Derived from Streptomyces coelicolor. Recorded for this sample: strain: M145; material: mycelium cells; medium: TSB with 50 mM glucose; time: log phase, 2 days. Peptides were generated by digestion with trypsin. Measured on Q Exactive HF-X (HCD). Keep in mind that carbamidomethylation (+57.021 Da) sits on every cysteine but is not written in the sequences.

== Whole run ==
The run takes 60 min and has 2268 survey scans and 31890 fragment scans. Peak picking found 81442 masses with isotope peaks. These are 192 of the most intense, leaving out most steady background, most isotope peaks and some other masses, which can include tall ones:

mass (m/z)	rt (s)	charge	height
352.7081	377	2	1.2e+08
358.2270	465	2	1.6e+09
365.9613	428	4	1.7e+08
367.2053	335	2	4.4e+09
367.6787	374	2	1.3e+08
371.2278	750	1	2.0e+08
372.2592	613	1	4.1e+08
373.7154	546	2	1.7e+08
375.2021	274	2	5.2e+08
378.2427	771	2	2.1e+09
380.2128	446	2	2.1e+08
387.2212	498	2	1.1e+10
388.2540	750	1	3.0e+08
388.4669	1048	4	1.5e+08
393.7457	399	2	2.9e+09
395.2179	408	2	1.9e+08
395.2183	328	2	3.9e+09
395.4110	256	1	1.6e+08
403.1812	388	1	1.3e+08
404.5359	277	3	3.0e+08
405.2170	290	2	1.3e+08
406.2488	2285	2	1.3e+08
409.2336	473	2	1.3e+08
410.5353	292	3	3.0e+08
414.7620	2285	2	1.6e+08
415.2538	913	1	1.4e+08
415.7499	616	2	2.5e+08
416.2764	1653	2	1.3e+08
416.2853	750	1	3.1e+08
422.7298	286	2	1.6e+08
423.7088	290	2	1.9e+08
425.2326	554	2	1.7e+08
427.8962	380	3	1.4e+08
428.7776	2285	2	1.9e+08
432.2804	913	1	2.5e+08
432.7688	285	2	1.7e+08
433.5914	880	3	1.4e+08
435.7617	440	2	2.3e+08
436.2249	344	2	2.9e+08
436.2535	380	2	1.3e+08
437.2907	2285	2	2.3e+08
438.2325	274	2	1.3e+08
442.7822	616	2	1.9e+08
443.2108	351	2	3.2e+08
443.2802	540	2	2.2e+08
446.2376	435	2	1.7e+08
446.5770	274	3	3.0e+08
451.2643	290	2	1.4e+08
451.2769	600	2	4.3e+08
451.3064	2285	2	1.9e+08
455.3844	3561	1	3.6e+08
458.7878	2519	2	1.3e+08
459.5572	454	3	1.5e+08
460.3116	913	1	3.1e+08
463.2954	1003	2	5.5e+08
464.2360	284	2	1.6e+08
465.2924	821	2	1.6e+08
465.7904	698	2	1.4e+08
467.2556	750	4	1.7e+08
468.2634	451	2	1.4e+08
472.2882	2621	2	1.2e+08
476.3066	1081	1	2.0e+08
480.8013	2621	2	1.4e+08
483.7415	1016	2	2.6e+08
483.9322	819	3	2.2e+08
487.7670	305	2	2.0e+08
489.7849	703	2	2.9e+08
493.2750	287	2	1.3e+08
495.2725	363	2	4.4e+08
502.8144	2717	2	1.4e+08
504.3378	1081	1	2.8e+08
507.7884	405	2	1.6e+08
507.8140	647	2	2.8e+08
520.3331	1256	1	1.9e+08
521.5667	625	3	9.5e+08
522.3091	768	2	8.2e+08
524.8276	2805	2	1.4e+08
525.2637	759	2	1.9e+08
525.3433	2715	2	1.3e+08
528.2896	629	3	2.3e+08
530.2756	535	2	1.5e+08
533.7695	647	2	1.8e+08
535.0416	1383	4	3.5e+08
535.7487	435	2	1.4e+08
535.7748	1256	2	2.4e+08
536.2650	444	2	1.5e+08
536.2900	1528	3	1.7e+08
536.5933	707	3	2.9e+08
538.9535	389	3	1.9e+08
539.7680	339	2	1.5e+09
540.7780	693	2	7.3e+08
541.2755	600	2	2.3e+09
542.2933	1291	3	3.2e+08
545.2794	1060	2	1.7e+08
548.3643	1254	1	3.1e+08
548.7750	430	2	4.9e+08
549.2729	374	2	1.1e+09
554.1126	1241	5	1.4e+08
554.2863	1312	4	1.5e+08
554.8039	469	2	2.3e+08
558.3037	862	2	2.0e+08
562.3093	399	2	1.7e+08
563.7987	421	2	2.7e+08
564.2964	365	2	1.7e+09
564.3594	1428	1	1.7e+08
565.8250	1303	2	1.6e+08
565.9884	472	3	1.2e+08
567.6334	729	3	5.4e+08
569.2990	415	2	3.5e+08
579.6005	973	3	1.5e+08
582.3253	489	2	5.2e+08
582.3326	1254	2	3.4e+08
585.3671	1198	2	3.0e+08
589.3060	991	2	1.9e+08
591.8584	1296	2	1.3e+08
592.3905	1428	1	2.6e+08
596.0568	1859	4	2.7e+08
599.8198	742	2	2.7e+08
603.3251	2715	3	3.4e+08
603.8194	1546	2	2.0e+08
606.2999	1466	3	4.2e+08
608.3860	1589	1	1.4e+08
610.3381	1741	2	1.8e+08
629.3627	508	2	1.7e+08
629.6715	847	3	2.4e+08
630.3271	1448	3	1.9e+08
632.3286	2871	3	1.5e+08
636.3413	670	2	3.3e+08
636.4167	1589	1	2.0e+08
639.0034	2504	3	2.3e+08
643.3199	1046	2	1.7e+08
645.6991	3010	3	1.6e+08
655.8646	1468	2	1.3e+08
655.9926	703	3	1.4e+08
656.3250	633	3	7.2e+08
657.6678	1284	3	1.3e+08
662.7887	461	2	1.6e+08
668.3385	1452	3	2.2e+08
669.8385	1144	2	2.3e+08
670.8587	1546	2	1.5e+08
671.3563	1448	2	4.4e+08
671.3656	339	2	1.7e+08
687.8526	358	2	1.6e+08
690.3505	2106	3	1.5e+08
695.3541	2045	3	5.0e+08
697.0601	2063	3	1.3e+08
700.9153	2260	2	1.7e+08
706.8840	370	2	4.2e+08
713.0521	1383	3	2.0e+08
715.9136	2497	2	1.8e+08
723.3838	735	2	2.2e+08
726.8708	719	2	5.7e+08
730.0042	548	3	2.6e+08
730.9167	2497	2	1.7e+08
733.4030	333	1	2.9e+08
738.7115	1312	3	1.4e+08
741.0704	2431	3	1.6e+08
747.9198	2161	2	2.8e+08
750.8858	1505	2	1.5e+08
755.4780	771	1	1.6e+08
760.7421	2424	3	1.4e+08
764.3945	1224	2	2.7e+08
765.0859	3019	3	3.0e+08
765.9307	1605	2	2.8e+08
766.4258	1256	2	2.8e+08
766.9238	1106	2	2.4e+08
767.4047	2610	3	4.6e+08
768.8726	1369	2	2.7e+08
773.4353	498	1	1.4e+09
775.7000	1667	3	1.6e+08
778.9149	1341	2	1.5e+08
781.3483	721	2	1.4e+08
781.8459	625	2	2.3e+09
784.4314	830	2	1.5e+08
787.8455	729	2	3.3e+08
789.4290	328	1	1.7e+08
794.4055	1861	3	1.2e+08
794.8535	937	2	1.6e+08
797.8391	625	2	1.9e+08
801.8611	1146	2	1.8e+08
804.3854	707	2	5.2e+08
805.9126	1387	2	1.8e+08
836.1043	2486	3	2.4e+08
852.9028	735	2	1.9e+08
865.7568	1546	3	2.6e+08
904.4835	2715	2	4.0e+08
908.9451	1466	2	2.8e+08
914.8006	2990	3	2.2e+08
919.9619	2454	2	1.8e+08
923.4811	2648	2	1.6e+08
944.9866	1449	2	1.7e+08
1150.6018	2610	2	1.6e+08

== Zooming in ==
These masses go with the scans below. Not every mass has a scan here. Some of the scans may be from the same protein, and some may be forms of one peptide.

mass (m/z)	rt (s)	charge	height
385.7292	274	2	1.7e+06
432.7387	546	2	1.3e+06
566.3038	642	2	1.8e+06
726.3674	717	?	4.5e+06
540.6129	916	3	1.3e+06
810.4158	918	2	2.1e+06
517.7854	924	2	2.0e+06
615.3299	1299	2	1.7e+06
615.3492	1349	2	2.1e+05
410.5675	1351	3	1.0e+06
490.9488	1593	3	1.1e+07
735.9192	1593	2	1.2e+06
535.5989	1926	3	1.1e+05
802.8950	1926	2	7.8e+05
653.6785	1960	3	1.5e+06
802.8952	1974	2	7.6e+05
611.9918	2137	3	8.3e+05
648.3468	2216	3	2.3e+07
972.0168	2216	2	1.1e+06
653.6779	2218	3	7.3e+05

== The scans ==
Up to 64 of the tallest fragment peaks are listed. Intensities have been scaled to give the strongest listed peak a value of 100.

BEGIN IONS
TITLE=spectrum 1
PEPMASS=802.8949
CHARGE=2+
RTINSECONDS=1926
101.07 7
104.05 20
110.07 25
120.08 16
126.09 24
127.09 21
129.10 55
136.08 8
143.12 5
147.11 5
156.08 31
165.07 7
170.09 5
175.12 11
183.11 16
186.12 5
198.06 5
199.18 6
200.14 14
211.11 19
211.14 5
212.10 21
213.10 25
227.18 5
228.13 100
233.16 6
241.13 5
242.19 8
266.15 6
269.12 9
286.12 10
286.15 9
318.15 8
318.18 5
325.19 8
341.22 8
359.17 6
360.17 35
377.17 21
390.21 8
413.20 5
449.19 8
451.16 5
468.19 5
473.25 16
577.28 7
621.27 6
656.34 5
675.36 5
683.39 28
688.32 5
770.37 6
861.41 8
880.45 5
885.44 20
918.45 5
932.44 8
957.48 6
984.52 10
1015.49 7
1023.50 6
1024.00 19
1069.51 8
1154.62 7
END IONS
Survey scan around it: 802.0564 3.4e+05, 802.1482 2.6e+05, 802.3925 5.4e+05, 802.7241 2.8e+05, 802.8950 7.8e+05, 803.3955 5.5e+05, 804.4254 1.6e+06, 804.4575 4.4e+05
Fragment matches: immonium M (104.05), immonium H (110.07), immonium F (120.08), immonium K(ac)-NH3 (126.09), immonium K(ac) (143.12), y1+ (156.08), y2+ (213.10), b3-H2O+ (286.12), int IFG (318.18), y3+ (360.17), int SDPI (413.20), int MM(+15.99)K(+42.01) (449.19), b4+ (451.16), y4+ (473.25), b5+ (621.27), b6-CH4SO+ (656.34), y6+ (683.39), y8+ (885.44), y9+ (984.52), y10+ (1154.62)
Matches:
  ATMM(+15.99)K(+42.01)VSDPIIFGH, probability 95%
  ATM(+15.99)MK(+42.01)VSDPIIFGH, probability 5%

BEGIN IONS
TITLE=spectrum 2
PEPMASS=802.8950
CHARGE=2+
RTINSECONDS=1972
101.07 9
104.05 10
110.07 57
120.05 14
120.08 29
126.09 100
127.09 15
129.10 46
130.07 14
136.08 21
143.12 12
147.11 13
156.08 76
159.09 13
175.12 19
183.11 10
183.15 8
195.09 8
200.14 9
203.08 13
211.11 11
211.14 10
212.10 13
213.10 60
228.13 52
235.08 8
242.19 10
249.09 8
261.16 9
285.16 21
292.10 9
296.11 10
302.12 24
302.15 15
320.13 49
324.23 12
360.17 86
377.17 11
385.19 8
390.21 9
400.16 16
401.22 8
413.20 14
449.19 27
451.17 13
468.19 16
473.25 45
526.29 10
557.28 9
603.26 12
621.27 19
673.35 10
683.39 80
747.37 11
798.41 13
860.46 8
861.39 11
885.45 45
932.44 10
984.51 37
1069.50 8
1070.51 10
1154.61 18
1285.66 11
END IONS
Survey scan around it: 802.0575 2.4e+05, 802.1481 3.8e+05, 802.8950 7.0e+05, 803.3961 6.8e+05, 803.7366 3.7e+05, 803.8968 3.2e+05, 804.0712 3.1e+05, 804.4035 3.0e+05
Same precursor as scan 1. A modification may sit on another residue here, which would move the fragments between the two sites. Recurring here: that scan's y1+, y2+, y3+, y4+, y6+, y8+, y9+ and y10+.
Fragment matches: immonium M (104.05), immonium H (110.07), immonium F (120.08), immonium K(ac)-NH3 (126.09), immonium K(ac) (143.12), y1+ (156.08), int PI-CO (183.15), y2-H2O+ (195.09), int PI (211.14), y2+ (213.10), int TM(+15.99) (249.09), b3-H2O+ (302.12), int MK(+42.01) (302.15), b3+ (320.13), int PII (324.23), y3+ (360.17), int MK(+42.01)V (401.22), int SDPI (413.20), int M(+15.99)MK(+42.01) (449.19), b4+ (451.17), y4+ (473.25), b5-CH4SO+ (557.28), b5-H2O+ (603.26), b5+ (621.27), y6+ (683.39), y7+ (798.41), y8+ (885.45), y9+ (984.51), y10+ (1154.61), y11+ (1285.66)
Matches:
  ATM(+15.99)MK(+42.01)VSDPIIFGH, probability 99%

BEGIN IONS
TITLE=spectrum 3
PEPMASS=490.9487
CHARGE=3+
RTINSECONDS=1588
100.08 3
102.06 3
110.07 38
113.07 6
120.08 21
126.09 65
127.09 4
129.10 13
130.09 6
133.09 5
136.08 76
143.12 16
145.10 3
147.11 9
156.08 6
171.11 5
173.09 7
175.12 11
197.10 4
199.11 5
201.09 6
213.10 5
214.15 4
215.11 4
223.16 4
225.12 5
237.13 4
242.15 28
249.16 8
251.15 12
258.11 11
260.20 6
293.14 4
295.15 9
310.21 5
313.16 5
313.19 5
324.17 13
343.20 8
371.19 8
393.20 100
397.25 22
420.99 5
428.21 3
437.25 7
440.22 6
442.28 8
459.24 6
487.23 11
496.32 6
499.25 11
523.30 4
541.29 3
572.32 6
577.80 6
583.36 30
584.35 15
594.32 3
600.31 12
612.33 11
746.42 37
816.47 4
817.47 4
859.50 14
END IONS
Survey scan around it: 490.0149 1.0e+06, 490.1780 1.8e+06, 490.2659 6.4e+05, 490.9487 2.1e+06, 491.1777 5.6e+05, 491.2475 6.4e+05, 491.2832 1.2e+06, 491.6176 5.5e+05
Fragment matches: immonium E (102.06), immonium H (110.07), immonium K(ac)-NH3 (126.09), y1-H2O+ (129.10), y1-NH3+ (130.09), immonium Y (136.08), immonium K(ac) (143.12), y1+ (147.11), a2+ (214.15), b2-NH3+ (225.12), b2+ (242.15), int AEG (258.11), y2+ (260.20), b3+ (313.19), int SVH (324.17), int K(+42.01)AE (371.19), y3+ (397.25), int K(+42.01)AEG (428.21), int SVHL (437.25), int YSVH (487.23), y4+ (496.32), b5+ (499.25), y5+ (583.36), b6-H2O+ (594.32), b6+ (612.33), y6+ (746.42), y7+ (859.50)
Matches:
  AK(+42.01)AEGILYSVHLK, probability 99%

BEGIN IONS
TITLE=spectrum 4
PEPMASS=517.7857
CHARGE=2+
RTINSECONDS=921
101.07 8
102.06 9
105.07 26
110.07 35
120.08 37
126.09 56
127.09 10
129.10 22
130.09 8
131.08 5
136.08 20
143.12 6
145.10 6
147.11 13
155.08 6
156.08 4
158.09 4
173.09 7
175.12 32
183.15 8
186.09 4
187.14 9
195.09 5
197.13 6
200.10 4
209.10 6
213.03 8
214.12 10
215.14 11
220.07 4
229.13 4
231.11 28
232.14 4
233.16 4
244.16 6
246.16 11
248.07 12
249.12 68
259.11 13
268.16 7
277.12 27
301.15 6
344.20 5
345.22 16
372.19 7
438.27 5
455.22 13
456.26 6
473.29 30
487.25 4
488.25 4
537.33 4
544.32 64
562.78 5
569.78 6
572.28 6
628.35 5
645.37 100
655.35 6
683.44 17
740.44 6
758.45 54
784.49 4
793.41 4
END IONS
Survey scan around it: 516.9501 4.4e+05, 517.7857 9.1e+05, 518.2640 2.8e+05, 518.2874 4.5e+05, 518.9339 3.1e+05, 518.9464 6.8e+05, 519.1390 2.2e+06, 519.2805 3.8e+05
Fragment matches: immonium Q (101.07), a1+ (102.06), immonium F (120.08), int TA-CO (145.10), int TA-H2O (155.08), y1-NH3+ (158.09), int TA (173.09), y1+ (175.12), int LT-CO (187.14), int LT-H2O (197.13), int AQ (200.10), int LT (215.14), y2-NH3+ (229.13), y2+ (246.16), a2+ (249.12), b2-H2O+ (259.11), b2+ (277.12), int TAQ (301.15), y3+ (345.22), b3-H2O+ (372.19), y4-NH3+ (456.26), y5+ (544.32), y6-NH3+ (628.35), y6+ (645.37), y7-H2O+ (740.44), y7+ (758.45)
Matches:
  EFLTAQVAR, probability 99%

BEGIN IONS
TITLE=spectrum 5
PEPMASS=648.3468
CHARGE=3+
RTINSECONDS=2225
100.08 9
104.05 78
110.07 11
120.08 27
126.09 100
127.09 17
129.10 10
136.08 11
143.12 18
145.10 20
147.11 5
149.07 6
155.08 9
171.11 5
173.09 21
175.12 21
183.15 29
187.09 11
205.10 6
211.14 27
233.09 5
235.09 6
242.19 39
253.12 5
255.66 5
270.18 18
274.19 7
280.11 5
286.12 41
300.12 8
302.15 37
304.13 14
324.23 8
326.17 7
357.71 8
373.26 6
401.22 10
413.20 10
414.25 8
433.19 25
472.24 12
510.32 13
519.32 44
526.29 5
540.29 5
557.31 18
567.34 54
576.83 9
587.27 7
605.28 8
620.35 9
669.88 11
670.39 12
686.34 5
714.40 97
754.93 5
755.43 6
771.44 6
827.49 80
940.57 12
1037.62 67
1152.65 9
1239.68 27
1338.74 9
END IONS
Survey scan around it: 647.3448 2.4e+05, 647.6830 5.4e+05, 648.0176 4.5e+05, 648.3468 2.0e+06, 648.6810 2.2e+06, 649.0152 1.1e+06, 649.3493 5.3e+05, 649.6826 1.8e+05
Fragment matches: immonium M (104.05), immonium H (110.07), immonium F (120.08), immonium K(ac)-NH3 (126.09), immonium K(ac) (143.12), a2+ (145.10), b2-H2O+ (155.08), b2+ (173.09), y1+ (175.12), int PI-CO (183.15), int TM-CO (205.10), int PI (211.14), int TM (233.09), int K(+42.01)V-CO (242.19), y4++ (255.66), int K(+42.01)V (270.18), y2+ (274.19), b3-H2O+ (286.12), int SDP (300.12), int MK(+42.01) (302.15), b3+ (304.13), int PII (324.23), int DPI (326.17), y6++ (357.71), y3+ (373.26), int MK(+42.01)V (401.22), y7++ (414.25), int MMK(+42.01) (433.19), int K(+42.01)VSD (472.24), y4+ (510.32), y9++ (519.32), y5+ (567.34), y10++ (576.83), b5-H2O+ (587.27), b5+ (605.28), y11++ (620.35), y12++ (669.88), b6-H2O+ (686.34), y6+ (714.40), y13++ (754.93), y13++ iso1 (755.43), y7+ (827.49), y8+ (940.57), y9+ (1037.62), y10+ (1152.65), y11+ (1239.68), y12+ (1338.74)
Matches:
  ATMMK(+42.01)VSDPIIFGHVVR, probability 99%

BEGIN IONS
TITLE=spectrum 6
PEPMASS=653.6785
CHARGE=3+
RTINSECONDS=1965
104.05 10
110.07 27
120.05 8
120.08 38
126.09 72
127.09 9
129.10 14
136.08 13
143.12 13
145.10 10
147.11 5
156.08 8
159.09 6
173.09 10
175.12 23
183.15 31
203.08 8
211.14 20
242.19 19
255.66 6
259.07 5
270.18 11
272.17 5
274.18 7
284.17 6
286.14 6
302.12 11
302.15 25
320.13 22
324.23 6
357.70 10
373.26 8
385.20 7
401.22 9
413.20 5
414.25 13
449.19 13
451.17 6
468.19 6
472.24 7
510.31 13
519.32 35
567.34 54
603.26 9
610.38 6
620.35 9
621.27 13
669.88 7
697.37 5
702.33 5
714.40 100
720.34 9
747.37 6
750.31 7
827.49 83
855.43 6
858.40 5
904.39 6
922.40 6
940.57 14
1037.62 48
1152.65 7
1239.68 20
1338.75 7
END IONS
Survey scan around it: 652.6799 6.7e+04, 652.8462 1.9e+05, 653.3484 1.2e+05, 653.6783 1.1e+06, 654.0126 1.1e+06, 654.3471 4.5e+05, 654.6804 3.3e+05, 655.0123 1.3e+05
Compared with scan 5, this peptide measures about 16.00 Da heavier. Shared peaks include that scan's y8+, y9+, y9++, y10+, y11+, y11++, y12+ and y12++. Moved by the same mass: scan 5's b3+ to 320.13, b5+ to 621.27.
Fragment matches: immonium M (104.05), immonium H (110.07), immonium F (120.08), immonium K(ac)-NH3 (126.09), immonium K(ac) (143.12), a2+ (145.10), b2+ (173.09), y1+ (175.12), int PI-CO (183.15), int PI (211.14), int K(+42.01)V-CO (242.19), y4++ (255.66), int K(+42.01)V (270.18), y2+ (274.18), y5++ (284.17), b3-H2O+ (302.12), int MK(+42.01) (302.15), b3+ (320.13), int PII (324.23), y6++ (357.70), y3+ (373.26), int SDPI (413.20), y7++ (414.25), int M(+15.99)MK(+42.01) (449.19), b4+ (451.17), int K(+42.01)VSD (472.24), y4+ (510.31), y9++ (519.32), y5+ (567.34), b5-H2O+ (603.26), y11++ (620.35), b5+ (621.27), y12++ (669.88), y6-NH3+ (697.37), b6-H2O+ (702.33), y6+ (714.40), b6+ (720.34), y7+ (827.49), b8-CH4SO+ (858.40), b8-H2O+ (904.39), b8+ (922.40), y8+ (940.57), y9+ (1037.62), y10+ (1152.65), y11+ (1239.68), y12+ (1338.75)
Matches:
  ATM(+15.99)MK(+42.01)VSDPIIFGHVVR, probability 98%

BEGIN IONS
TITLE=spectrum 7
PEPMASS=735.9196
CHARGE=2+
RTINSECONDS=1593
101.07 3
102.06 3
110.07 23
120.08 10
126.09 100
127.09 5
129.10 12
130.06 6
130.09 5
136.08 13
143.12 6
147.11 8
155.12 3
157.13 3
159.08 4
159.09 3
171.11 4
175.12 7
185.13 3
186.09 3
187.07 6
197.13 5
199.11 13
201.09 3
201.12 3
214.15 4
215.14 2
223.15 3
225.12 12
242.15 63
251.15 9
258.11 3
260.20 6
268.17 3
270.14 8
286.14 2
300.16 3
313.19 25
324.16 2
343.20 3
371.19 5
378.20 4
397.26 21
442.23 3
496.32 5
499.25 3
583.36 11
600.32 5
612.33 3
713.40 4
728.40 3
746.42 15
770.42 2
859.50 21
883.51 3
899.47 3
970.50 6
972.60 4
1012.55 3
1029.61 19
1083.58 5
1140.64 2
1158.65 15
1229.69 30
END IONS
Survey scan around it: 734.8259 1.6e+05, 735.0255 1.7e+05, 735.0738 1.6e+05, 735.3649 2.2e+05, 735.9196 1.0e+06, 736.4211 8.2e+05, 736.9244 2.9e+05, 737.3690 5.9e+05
The same neutral mass as scan 3, at another charge and at about the same time. Shared peaks include that scan's b6+, y1+, y2+, y3+, y4+, y5+, y6+ and y7+.
Fragment matches: immonium E (102.06), immonium H (110.07), immonium K(ac)-NH3 (126.09), y1-H2O+ (129.10), y1-NH3+ (130.09), immonium Y (136.08), immonium K(ac) (143.12), y1+ (147.11), int EG-CO (159.08), int GI (171.11), int EG (187.07), int AE (201.09), a2+ (214.15), int HL-CO (223.15), b2-NH3+ (225.12), b2+ (242.15), int HL (251.15), int AEG (258.11), y2+ (260.20), int EGI (300.16), b3+ (313.19), int SVH (324.16), int K(+42.01)AE (371.19), y3+ (397.26), b4+ (442.23), y4+ (496.32), b5+ (499.25), y5+ (583.36), b6+ (612.33), y6-H2O+ (728.40), y6+ (746.42), y7+ (859.50), y9+ (1029.61), y10-H2O+ (1140.64), y10+ (1158.65), y11+ (1229.69)
Matches:
  AK(+42.01)AEGILYSVHLK, probability 99%

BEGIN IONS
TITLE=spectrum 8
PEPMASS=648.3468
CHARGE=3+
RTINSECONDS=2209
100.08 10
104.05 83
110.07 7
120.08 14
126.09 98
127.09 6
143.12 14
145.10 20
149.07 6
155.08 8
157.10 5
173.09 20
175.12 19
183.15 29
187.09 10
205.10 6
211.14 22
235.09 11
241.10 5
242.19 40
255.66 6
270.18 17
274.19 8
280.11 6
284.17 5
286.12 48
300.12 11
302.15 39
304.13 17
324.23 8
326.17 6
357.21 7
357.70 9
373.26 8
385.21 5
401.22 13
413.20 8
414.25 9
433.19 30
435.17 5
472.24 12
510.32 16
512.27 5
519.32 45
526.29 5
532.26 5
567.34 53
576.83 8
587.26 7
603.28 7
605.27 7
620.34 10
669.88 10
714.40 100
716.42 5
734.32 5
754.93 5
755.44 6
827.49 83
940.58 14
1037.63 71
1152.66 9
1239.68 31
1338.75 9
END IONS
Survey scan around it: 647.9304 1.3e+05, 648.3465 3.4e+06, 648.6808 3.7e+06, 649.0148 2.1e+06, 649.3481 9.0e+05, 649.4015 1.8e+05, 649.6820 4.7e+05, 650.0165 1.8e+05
The same precursor as scan 5 and at about the same time. The peaks in common include that scan's y9++, y10+, y10++, y11+, y11++, y12+, y12++ and y13++.
Fragment matches: immonium M (104.05), immonium H (110.07), immonium F (120.08), immonium K(ac)-NH3 (126.09), immonium K(ac) (143.12), a2+ (145.10), b2-H2O+ (155.08), b2+ (173.09), y1+ (175.12), int PI-CO (183.15), int PI (211.14), int K(+42.01)V-CO (242.19), y4++ (255.66), int K(+42.01)V (270.18), y2+ (274.19), y5++ (284.17), b3-H2O+ (286.12), int SDP (300.12), int MK(+42.01) (302.15), b3+ (304.13), int PII (324.23), int DPI (326.17), int K(+42.01)VS (357.21), y6++ (357.70), y3+ (373.26), int MK(+42.01)V (401.22), int SDPI (413.20), y7++ (414.25), int MMK(+42.01) (433.19), b4+ (435.17), int K(+42.01)VSD (472.24), y4+ (510.32), y9++ (519.32), int MMK(+42.01)V (532.26), y5+ (567.34), y10++ (576.83), b5-H2O+ (587.26), b5+ (605.27), y11++ (620.34), y12++ (669.88), y6+ (714.40), y13++ (754.93), y13++ iso1 (755.44), y7+ (827.49), y8+ (940.58), y9+ (1037.63), y10+ (1152.66), y11+ (1239.68), y12+ (1338.75)
Matches:
  ATMMK(+42.01)VSDPIIFGHVVR, probability 99%

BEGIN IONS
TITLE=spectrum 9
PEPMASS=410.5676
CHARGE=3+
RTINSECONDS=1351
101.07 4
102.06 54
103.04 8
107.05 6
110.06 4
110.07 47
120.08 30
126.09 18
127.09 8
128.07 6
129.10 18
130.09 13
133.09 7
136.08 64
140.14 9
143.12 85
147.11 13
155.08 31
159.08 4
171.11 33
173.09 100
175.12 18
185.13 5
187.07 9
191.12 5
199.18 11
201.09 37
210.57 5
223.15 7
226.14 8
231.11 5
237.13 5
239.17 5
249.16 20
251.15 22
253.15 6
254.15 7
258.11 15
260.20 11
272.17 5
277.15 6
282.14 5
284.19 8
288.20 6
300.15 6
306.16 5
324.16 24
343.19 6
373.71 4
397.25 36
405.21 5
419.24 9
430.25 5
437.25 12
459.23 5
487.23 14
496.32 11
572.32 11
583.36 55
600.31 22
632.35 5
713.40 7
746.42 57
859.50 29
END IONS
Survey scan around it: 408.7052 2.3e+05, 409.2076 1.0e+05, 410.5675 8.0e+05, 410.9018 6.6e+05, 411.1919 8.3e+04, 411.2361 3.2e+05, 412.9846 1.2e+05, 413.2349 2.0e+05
Against scan 3, the neutral mass is about 241.14 Da lighter. Recurring here: scan 3's y1+, y2+, y3+, y4+, y5+, y6+ and y7+. Moved by the same mass: that scan's b5+ to 258.11 (b3+ here).
Fragment matches: immonium E (102.06), immonium H (110.07), y1-H2O+ (129.10), y1-NH3+ (130.09), immonium Y (136.08), int GI-CO (143.12), y1+ (147.11), int EG-CO (159.08), int GI (171.11), a2+ (173.09), int EG (187.07), b2+ (201.09), int HL-CO (223.15), int VH (237.13), int LY-CO (249.16), int HL (251.15), b3+ (258.11), y2+ (260.20), int LY (277.15), int EGI-H2O (282.14), int GIL (284.19), int EGI (300.15), int SVH-H2O (306.16), int SVH (324.16), y6++ (373.71), y3+ (397.25), y7++ (430.25), int SVHL (437.25), int YSVH (487.23), y4+ (496.32), y5+ (583.36), y6+ (746.42), y7+ (859.50)
Matches:
  AEGILYSVHLK, probability 99%

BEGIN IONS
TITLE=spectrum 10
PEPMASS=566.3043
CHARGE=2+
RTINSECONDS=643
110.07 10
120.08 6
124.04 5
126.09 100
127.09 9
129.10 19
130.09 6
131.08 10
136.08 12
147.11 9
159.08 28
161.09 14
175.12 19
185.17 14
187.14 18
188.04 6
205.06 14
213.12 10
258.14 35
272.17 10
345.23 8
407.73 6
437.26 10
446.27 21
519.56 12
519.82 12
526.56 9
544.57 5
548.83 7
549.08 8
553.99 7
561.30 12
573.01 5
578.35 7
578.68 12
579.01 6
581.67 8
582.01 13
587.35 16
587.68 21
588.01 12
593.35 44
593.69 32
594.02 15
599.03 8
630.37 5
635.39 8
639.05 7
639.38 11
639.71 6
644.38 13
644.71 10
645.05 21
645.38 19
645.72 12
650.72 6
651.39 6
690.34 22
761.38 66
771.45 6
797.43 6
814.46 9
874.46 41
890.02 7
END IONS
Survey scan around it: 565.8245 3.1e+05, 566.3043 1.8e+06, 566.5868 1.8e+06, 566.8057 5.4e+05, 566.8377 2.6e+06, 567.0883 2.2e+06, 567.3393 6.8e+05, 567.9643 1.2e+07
Fragment matches: a2+ (131.08), b2+ (159.08), y1+ (175.12), b3+ (258.14), y4+ (446.27), y5+ (561.30), y6+ (690.34), y7+ (761.38), y8+ (874.46)
Matches:
  SAVIAEDGTLR, probability 99%

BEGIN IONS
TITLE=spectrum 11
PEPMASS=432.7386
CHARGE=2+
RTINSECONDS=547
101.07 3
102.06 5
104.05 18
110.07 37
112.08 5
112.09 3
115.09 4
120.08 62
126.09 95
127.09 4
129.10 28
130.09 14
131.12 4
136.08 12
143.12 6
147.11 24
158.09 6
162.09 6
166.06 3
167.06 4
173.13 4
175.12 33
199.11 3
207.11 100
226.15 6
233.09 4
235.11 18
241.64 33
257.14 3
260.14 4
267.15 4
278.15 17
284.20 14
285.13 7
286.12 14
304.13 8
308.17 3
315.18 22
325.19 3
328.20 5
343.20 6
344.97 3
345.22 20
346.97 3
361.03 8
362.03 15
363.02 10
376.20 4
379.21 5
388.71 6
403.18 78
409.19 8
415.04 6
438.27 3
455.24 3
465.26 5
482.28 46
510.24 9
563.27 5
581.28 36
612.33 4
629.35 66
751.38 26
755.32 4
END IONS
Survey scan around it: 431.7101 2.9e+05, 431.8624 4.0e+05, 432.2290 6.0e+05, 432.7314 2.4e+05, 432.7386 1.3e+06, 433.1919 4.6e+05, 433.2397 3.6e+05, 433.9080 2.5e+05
Fragment matches: immonium M (104.05), immonium K(ac)-NH3 (126.09), y1-H2O+ (129.10), y1-NH3+ (130.09), immonium K(ac) (143.12), y1+ (147.11), y2-H2O+ (260.14), y2+ (278.15), b2+ (284.20), y6++ (376.20), y3+ (409.19), b4-H2O+ (438.27), y4+ (510.24), y5-H2O+ (563.27), y5+ (581.28), y6+ (751.38)
Matches:
  LK(+42.01)ATMMK, probability 99%

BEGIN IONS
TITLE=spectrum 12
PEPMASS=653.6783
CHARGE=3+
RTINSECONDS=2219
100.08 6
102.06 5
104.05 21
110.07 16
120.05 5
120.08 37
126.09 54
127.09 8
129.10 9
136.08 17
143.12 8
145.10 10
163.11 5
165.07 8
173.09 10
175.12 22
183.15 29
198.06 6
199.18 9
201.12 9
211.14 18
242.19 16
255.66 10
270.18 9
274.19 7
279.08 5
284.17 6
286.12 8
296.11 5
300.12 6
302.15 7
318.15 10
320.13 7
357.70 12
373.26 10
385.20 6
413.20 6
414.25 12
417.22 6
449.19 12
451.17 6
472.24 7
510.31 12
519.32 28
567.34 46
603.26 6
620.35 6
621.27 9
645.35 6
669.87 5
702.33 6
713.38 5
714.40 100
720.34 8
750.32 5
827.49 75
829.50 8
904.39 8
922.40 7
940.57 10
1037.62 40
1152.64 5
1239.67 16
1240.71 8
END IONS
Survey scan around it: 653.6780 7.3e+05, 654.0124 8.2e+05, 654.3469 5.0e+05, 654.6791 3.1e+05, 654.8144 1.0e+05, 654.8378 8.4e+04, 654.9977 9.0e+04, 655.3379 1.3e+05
Same precursor as scan 6, but 4 min later. A modification may sit on another residue here, which would move the fragments between the two sites. Recurring here: scan 6's y7++, y8+, y9+, y9++, y10+, y11+, y11++ and y12++.
Fragment matches: immonium M (104.05), immonium H (110.07), immonium F (120.08), immonium K(ac)-NH3 (126.09), immonium K(ac) (143.12), a2+ (145.10), b2+ (173.09), y1+ (175.12), int PI-CO (183.15), int PI (211.14), int K(+42.01)V-CO (242.19), y4++ (255.66), int K(+42.01)V (270.18), y2+ (274.19), int MM(+15.99) (279.08), y5++ (284.17), b3-H2O+ (286.12), int SDP (300.12), int M(+15.99)K(+42.01) (318.15), y6++ (357.70), y3+ (373.26), int SDPI (413.20), y7++ (414.25), int M(+15.99)K(+42.01)V (417.22), int MM(+15.99)K(+42.01) (449.19), b4+ (451.17), int K(+42.01)VSD (472.24), y4+ (510.31), y9++ (519.32), y5+ (567.34), b5-H2O+ (603.26), y11++ (620.35), b5+ (621.27), y12++ (669.87), b6-H2O+ (702.33), y6+ (714.40), b6+ (720.34), y7+ (827.49), b8-H2O+ (904.39), b8+ (922.40), y8+ (940.57), y9+ (1037.62), y10+ (1152.64), y11+ (1239.67)
Matches:
  ATMM(+15.99)K(+42.01)VSDPIIFGHVVR, probability 50%
  ATM(+15.99)MK(+42.01)VSDPIIFGHVVR, probability 50%

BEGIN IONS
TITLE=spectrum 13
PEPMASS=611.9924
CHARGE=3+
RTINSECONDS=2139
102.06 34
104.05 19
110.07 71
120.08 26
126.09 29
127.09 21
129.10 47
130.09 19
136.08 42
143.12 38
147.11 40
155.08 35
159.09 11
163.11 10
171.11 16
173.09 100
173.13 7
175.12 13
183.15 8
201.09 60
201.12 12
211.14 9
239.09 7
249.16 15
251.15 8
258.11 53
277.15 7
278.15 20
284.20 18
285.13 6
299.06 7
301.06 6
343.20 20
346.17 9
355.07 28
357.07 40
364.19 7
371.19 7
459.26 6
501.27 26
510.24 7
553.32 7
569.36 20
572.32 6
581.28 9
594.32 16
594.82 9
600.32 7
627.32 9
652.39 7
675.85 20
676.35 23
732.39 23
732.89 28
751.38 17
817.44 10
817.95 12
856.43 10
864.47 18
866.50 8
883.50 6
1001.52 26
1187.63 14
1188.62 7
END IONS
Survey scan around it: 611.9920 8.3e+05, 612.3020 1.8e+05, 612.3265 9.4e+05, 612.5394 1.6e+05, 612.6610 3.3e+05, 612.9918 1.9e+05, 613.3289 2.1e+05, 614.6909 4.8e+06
Compared with scan 11, the neutral mass is about 969.49 Da heavier. Recurring here: that scan's y1+, y2+, y4+, y5+ and y6+.
Fragment matches: immonium E (102.06), immonium M (104.05), immonium H (110.07), immonium K(ac)-NH3 (126.09), y1-H2O+ (129.10), y1-NH3+ (130.09), immonium Y (136.08), immonium K(ac) (143.12), y1+ (147.11), int GI (171.11), a2+ (173.09), b2+ (201.09), int LY-CO (249.16), int HL (251.15), b3+ (258.11), int LY (277.15), y2+ (278.15), int LK(+42.01) (284.20), a4+ (343.20), int LYS-H2O (346.17), int LYS (364.19), b4+ (371.19), y8++ (501.27), y4+ (510.24), y5+ (581.28), y10++ (594.32), y11++ (675.85), y11++ iso1 (676.35), y12++ (732.39), y12++ iso1 (732.89), y6+ (751.38), y14++ (817.44), y14++ iso1 (817.95), y7+ (864.47), y8+ (1001.52), y10+ (1187.63)
Matches:
  AEGILYSVHLK(+42.01)ATMMK, probability 99%

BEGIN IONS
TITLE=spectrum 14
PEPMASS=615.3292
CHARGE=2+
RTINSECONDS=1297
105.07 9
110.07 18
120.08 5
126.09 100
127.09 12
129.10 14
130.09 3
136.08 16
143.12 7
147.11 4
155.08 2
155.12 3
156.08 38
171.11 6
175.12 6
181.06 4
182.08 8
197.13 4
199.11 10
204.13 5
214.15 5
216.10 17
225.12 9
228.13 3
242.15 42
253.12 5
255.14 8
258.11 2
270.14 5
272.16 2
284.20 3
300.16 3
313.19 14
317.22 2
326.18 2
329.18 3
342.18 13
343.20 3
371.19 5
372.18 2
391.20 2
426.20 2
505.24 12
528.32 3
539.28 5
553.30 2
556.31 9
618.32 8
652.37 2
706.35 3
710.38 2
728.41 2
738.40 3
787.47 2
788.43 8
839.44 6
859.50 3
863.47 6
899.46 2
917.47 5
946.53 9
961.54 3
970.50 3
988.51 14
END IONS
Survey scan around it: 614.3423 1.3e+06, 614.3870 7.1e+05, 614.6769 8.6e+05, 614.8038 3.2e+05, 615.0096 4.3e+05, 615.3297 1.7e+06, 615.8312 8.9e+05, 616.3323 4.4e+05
Compared with scan 3, this peptide measures about 241.18 Da lighter. Shared peaks include that scan's b2+ and b3+. Moved by the same mass: that scan's y3+ to 156.08 (y1+ here), y4+ to 255.14 (y2+ here), y5+ to 342.18 (y3+ here), y6+ to 505.24 (y4+ here), y7+ to 618.32 (y5+ here).
Fragment matches: immonium H (110.07), immonium K(ac)-NH3 (126.09), immonium Y (136.08), immonium K(ac) (143.12), y1+ (156.08), a2+ (214.15), b2-NH3+ (225.12), b2+ (242.15), y2+ (255.14), int AEG (258.11), int EGI (300.16), b3+ (313.19), y3+ (342.18), int K(+42.01)AE (371.19), y4+ (505.24), y5+ (618.32), y7+ (788.43), y8-H2O+ (899.46), y8+ (917.47), y9-H2O+ (970.50), y9+ (988.51)
Matches:
  AK(+42.01)AEGILYSVH, probability 99%

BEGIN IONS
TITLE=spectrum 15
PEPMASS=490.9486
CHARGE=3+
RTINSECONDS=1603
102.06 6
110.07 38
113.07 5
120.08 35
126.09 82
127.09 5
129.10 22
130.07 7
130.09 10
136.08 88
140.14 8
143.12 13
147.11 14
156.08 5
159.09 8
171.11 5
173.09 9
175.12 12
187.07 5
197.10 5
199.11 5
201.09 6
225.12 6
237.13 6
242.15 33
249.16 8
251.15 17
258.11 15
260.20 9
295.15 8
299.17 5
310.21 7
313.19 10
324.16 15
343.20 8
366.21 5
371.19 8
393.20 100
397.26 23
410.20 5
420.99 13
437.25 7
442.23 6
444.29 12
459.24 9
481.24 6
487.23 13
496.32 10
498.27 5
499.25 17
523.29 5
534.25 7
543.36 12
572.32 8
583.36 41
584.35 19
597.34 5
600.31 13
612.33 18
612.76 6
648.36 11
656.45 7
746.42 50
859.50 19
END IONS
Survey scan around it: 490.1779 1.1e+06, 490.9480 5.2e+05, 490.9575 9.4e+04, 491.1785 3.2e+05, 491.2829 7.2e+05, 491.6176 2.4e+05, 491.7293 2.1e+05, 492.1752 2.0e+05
The same precursor as scan 3 and at about the same time. Shared peaks include that scan's b6+, y1+, y2+, y3+, y4+, y5+, y6+ and y7+.
Fragment matches: immonium E (102.06), immonium H (110.07), immonium K(ac)-NH3 (126.09), y1-H2O+ (129.10), y1-NH3+ (130.09), immonium Y (136.08), immonium K(ac) (143.12), y1+ (147.11), b2-NH3+ (225.12), b2+ (242.15), int AEG (258.11), y2+ (260.20), int K(+42.01)AE (371.19), y3+ (397.26), int SVHL (437.25), b4+ (442.23), b5-H2O+ (481.24), int YSVH (487.23), y4+ (496.32), b5+ (499.25), y5+ (583.36), b6+ (612.33), y6+ (746.42), y7+ (859.50)
Matches:
  AK(+42.01)AEGILYSVHLK, probability 95%

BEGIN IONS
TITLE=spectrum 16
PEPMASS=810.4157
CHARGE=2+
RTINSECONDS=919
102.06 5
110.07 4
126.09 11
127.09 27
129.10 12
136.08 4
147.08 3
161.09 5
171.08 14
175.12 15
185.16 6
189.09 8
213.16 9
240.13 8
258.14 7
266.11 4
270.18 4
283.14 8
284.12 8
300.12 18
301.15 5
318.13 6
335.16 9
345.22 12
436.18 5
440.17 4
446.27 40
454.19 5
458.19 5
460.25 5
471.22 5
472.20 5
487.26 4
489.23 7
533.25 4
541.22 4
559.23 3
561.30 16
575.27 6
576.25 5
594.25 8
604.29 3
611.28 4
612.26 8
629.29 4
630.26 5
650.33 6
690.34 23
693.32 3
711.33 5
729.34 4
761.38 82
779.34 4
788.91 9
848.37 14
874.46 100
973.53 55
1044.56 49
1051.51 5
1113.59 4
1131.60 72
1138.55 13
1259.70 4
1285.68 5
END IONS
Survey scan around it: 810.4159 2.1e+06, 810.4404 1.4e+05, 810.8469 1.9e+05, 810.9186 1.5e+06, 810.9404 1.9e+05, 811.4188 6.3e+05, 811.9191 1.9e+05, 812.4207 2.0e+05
Relative to scan 10, this peptide measures about 488.22 Da heavier. Shared peaks include that scan's y1+, y4+, y5+, y6+, y7+ and y8+.
Fragment matches: immonium E (102.06), a2+ (161.09), b2-H2O+ (171.08), y1+ (175.12), int VI-CO (185.16), b2+ (189.09), int VI (213.16), int SAV-H2O (240.13), int SAV (258.14), b3-H2O+ (300.12), b3+ (318.13), y4+ (446.27), b4-H2O+ (471.22), b4-NH3+ (472.20), b4+ (489.23), y5+ (561.30), b6-H2O+ (629.29), y6+ (690.34), b7-NH3+ (729.34), y7+ (761.38), y8+ (874.46), y9+ (973.53), y10+ (1044.56), y11-H2O+ (1113.59), y11+ (1131.60), y12-NH3+ (1285.68)
Matches:
  STEK(+43.01)SAVIAEDGTLR, probability 90%

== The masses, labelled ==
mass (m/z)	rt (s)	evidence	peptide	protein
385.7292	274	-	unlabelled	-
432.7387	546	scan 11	LK(+42.01)ATMMK	idh
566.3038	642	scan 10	SAVIAEDGTLR	idh
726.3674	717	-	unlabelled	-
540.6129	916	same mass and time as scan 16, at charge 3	STEK(+43.01)SAVIAEDGTLR	idh
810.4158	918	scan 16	STEK(+43.01)SAVIAEDGTLR	idh
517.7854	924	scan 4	EFLTAQVAR	idh
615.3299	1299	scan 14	AK(+42.01)AEGILYSVH	idh
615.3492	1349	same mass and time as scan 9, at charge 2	AEGILYSVHLK	idh
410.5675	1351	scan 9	AEGILYSVHLK	idh
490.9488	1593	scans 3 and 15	AK(+42.01)AEGILYSVHLK	idh
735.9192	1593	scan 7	AK(+42.01)AEGILYSVHLK	idh
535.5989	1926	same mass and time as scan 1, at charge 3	ATMM(+15.99)K(+42.01)VSDPIIFGH (site uncertain)	idh
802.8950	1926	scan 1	ATMM(+15.99)K(+42.01)VSDPIIFGH (site uncertain)	idh
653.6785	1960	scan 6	ATM(+15.99)MK(+42.01)VSDPIIFGHVVR	idh
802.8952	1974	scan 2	ATM(+15.99)MK(+42.01)VSDPIIFGH	idh
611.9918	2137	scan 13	AEGILYSVHLK(+42.01)ATMMK	idh
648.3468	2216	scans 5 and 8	ATMMK(+42.01)VSDPIIFGHVVR	idh
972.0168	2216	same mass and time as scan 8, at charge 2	ATMMK(+42.01)VSDPIIFGHVVR	idh
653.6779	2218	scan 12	ATMM(+15.99)K(+42.01)VSDPIIFGHVVR (site uncertain)	idh

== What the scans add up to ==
- Scans 1, 2, 3, 4, 5, 6, 7, 8, 9, 10, 11, 12, 13, 14, 15 and 16: 10 peptides of Isocitrate dehydrogenase [NADP] (idh, Q9KZF3). These scans cover residues 183-197 and 234-272 of its 739 residues.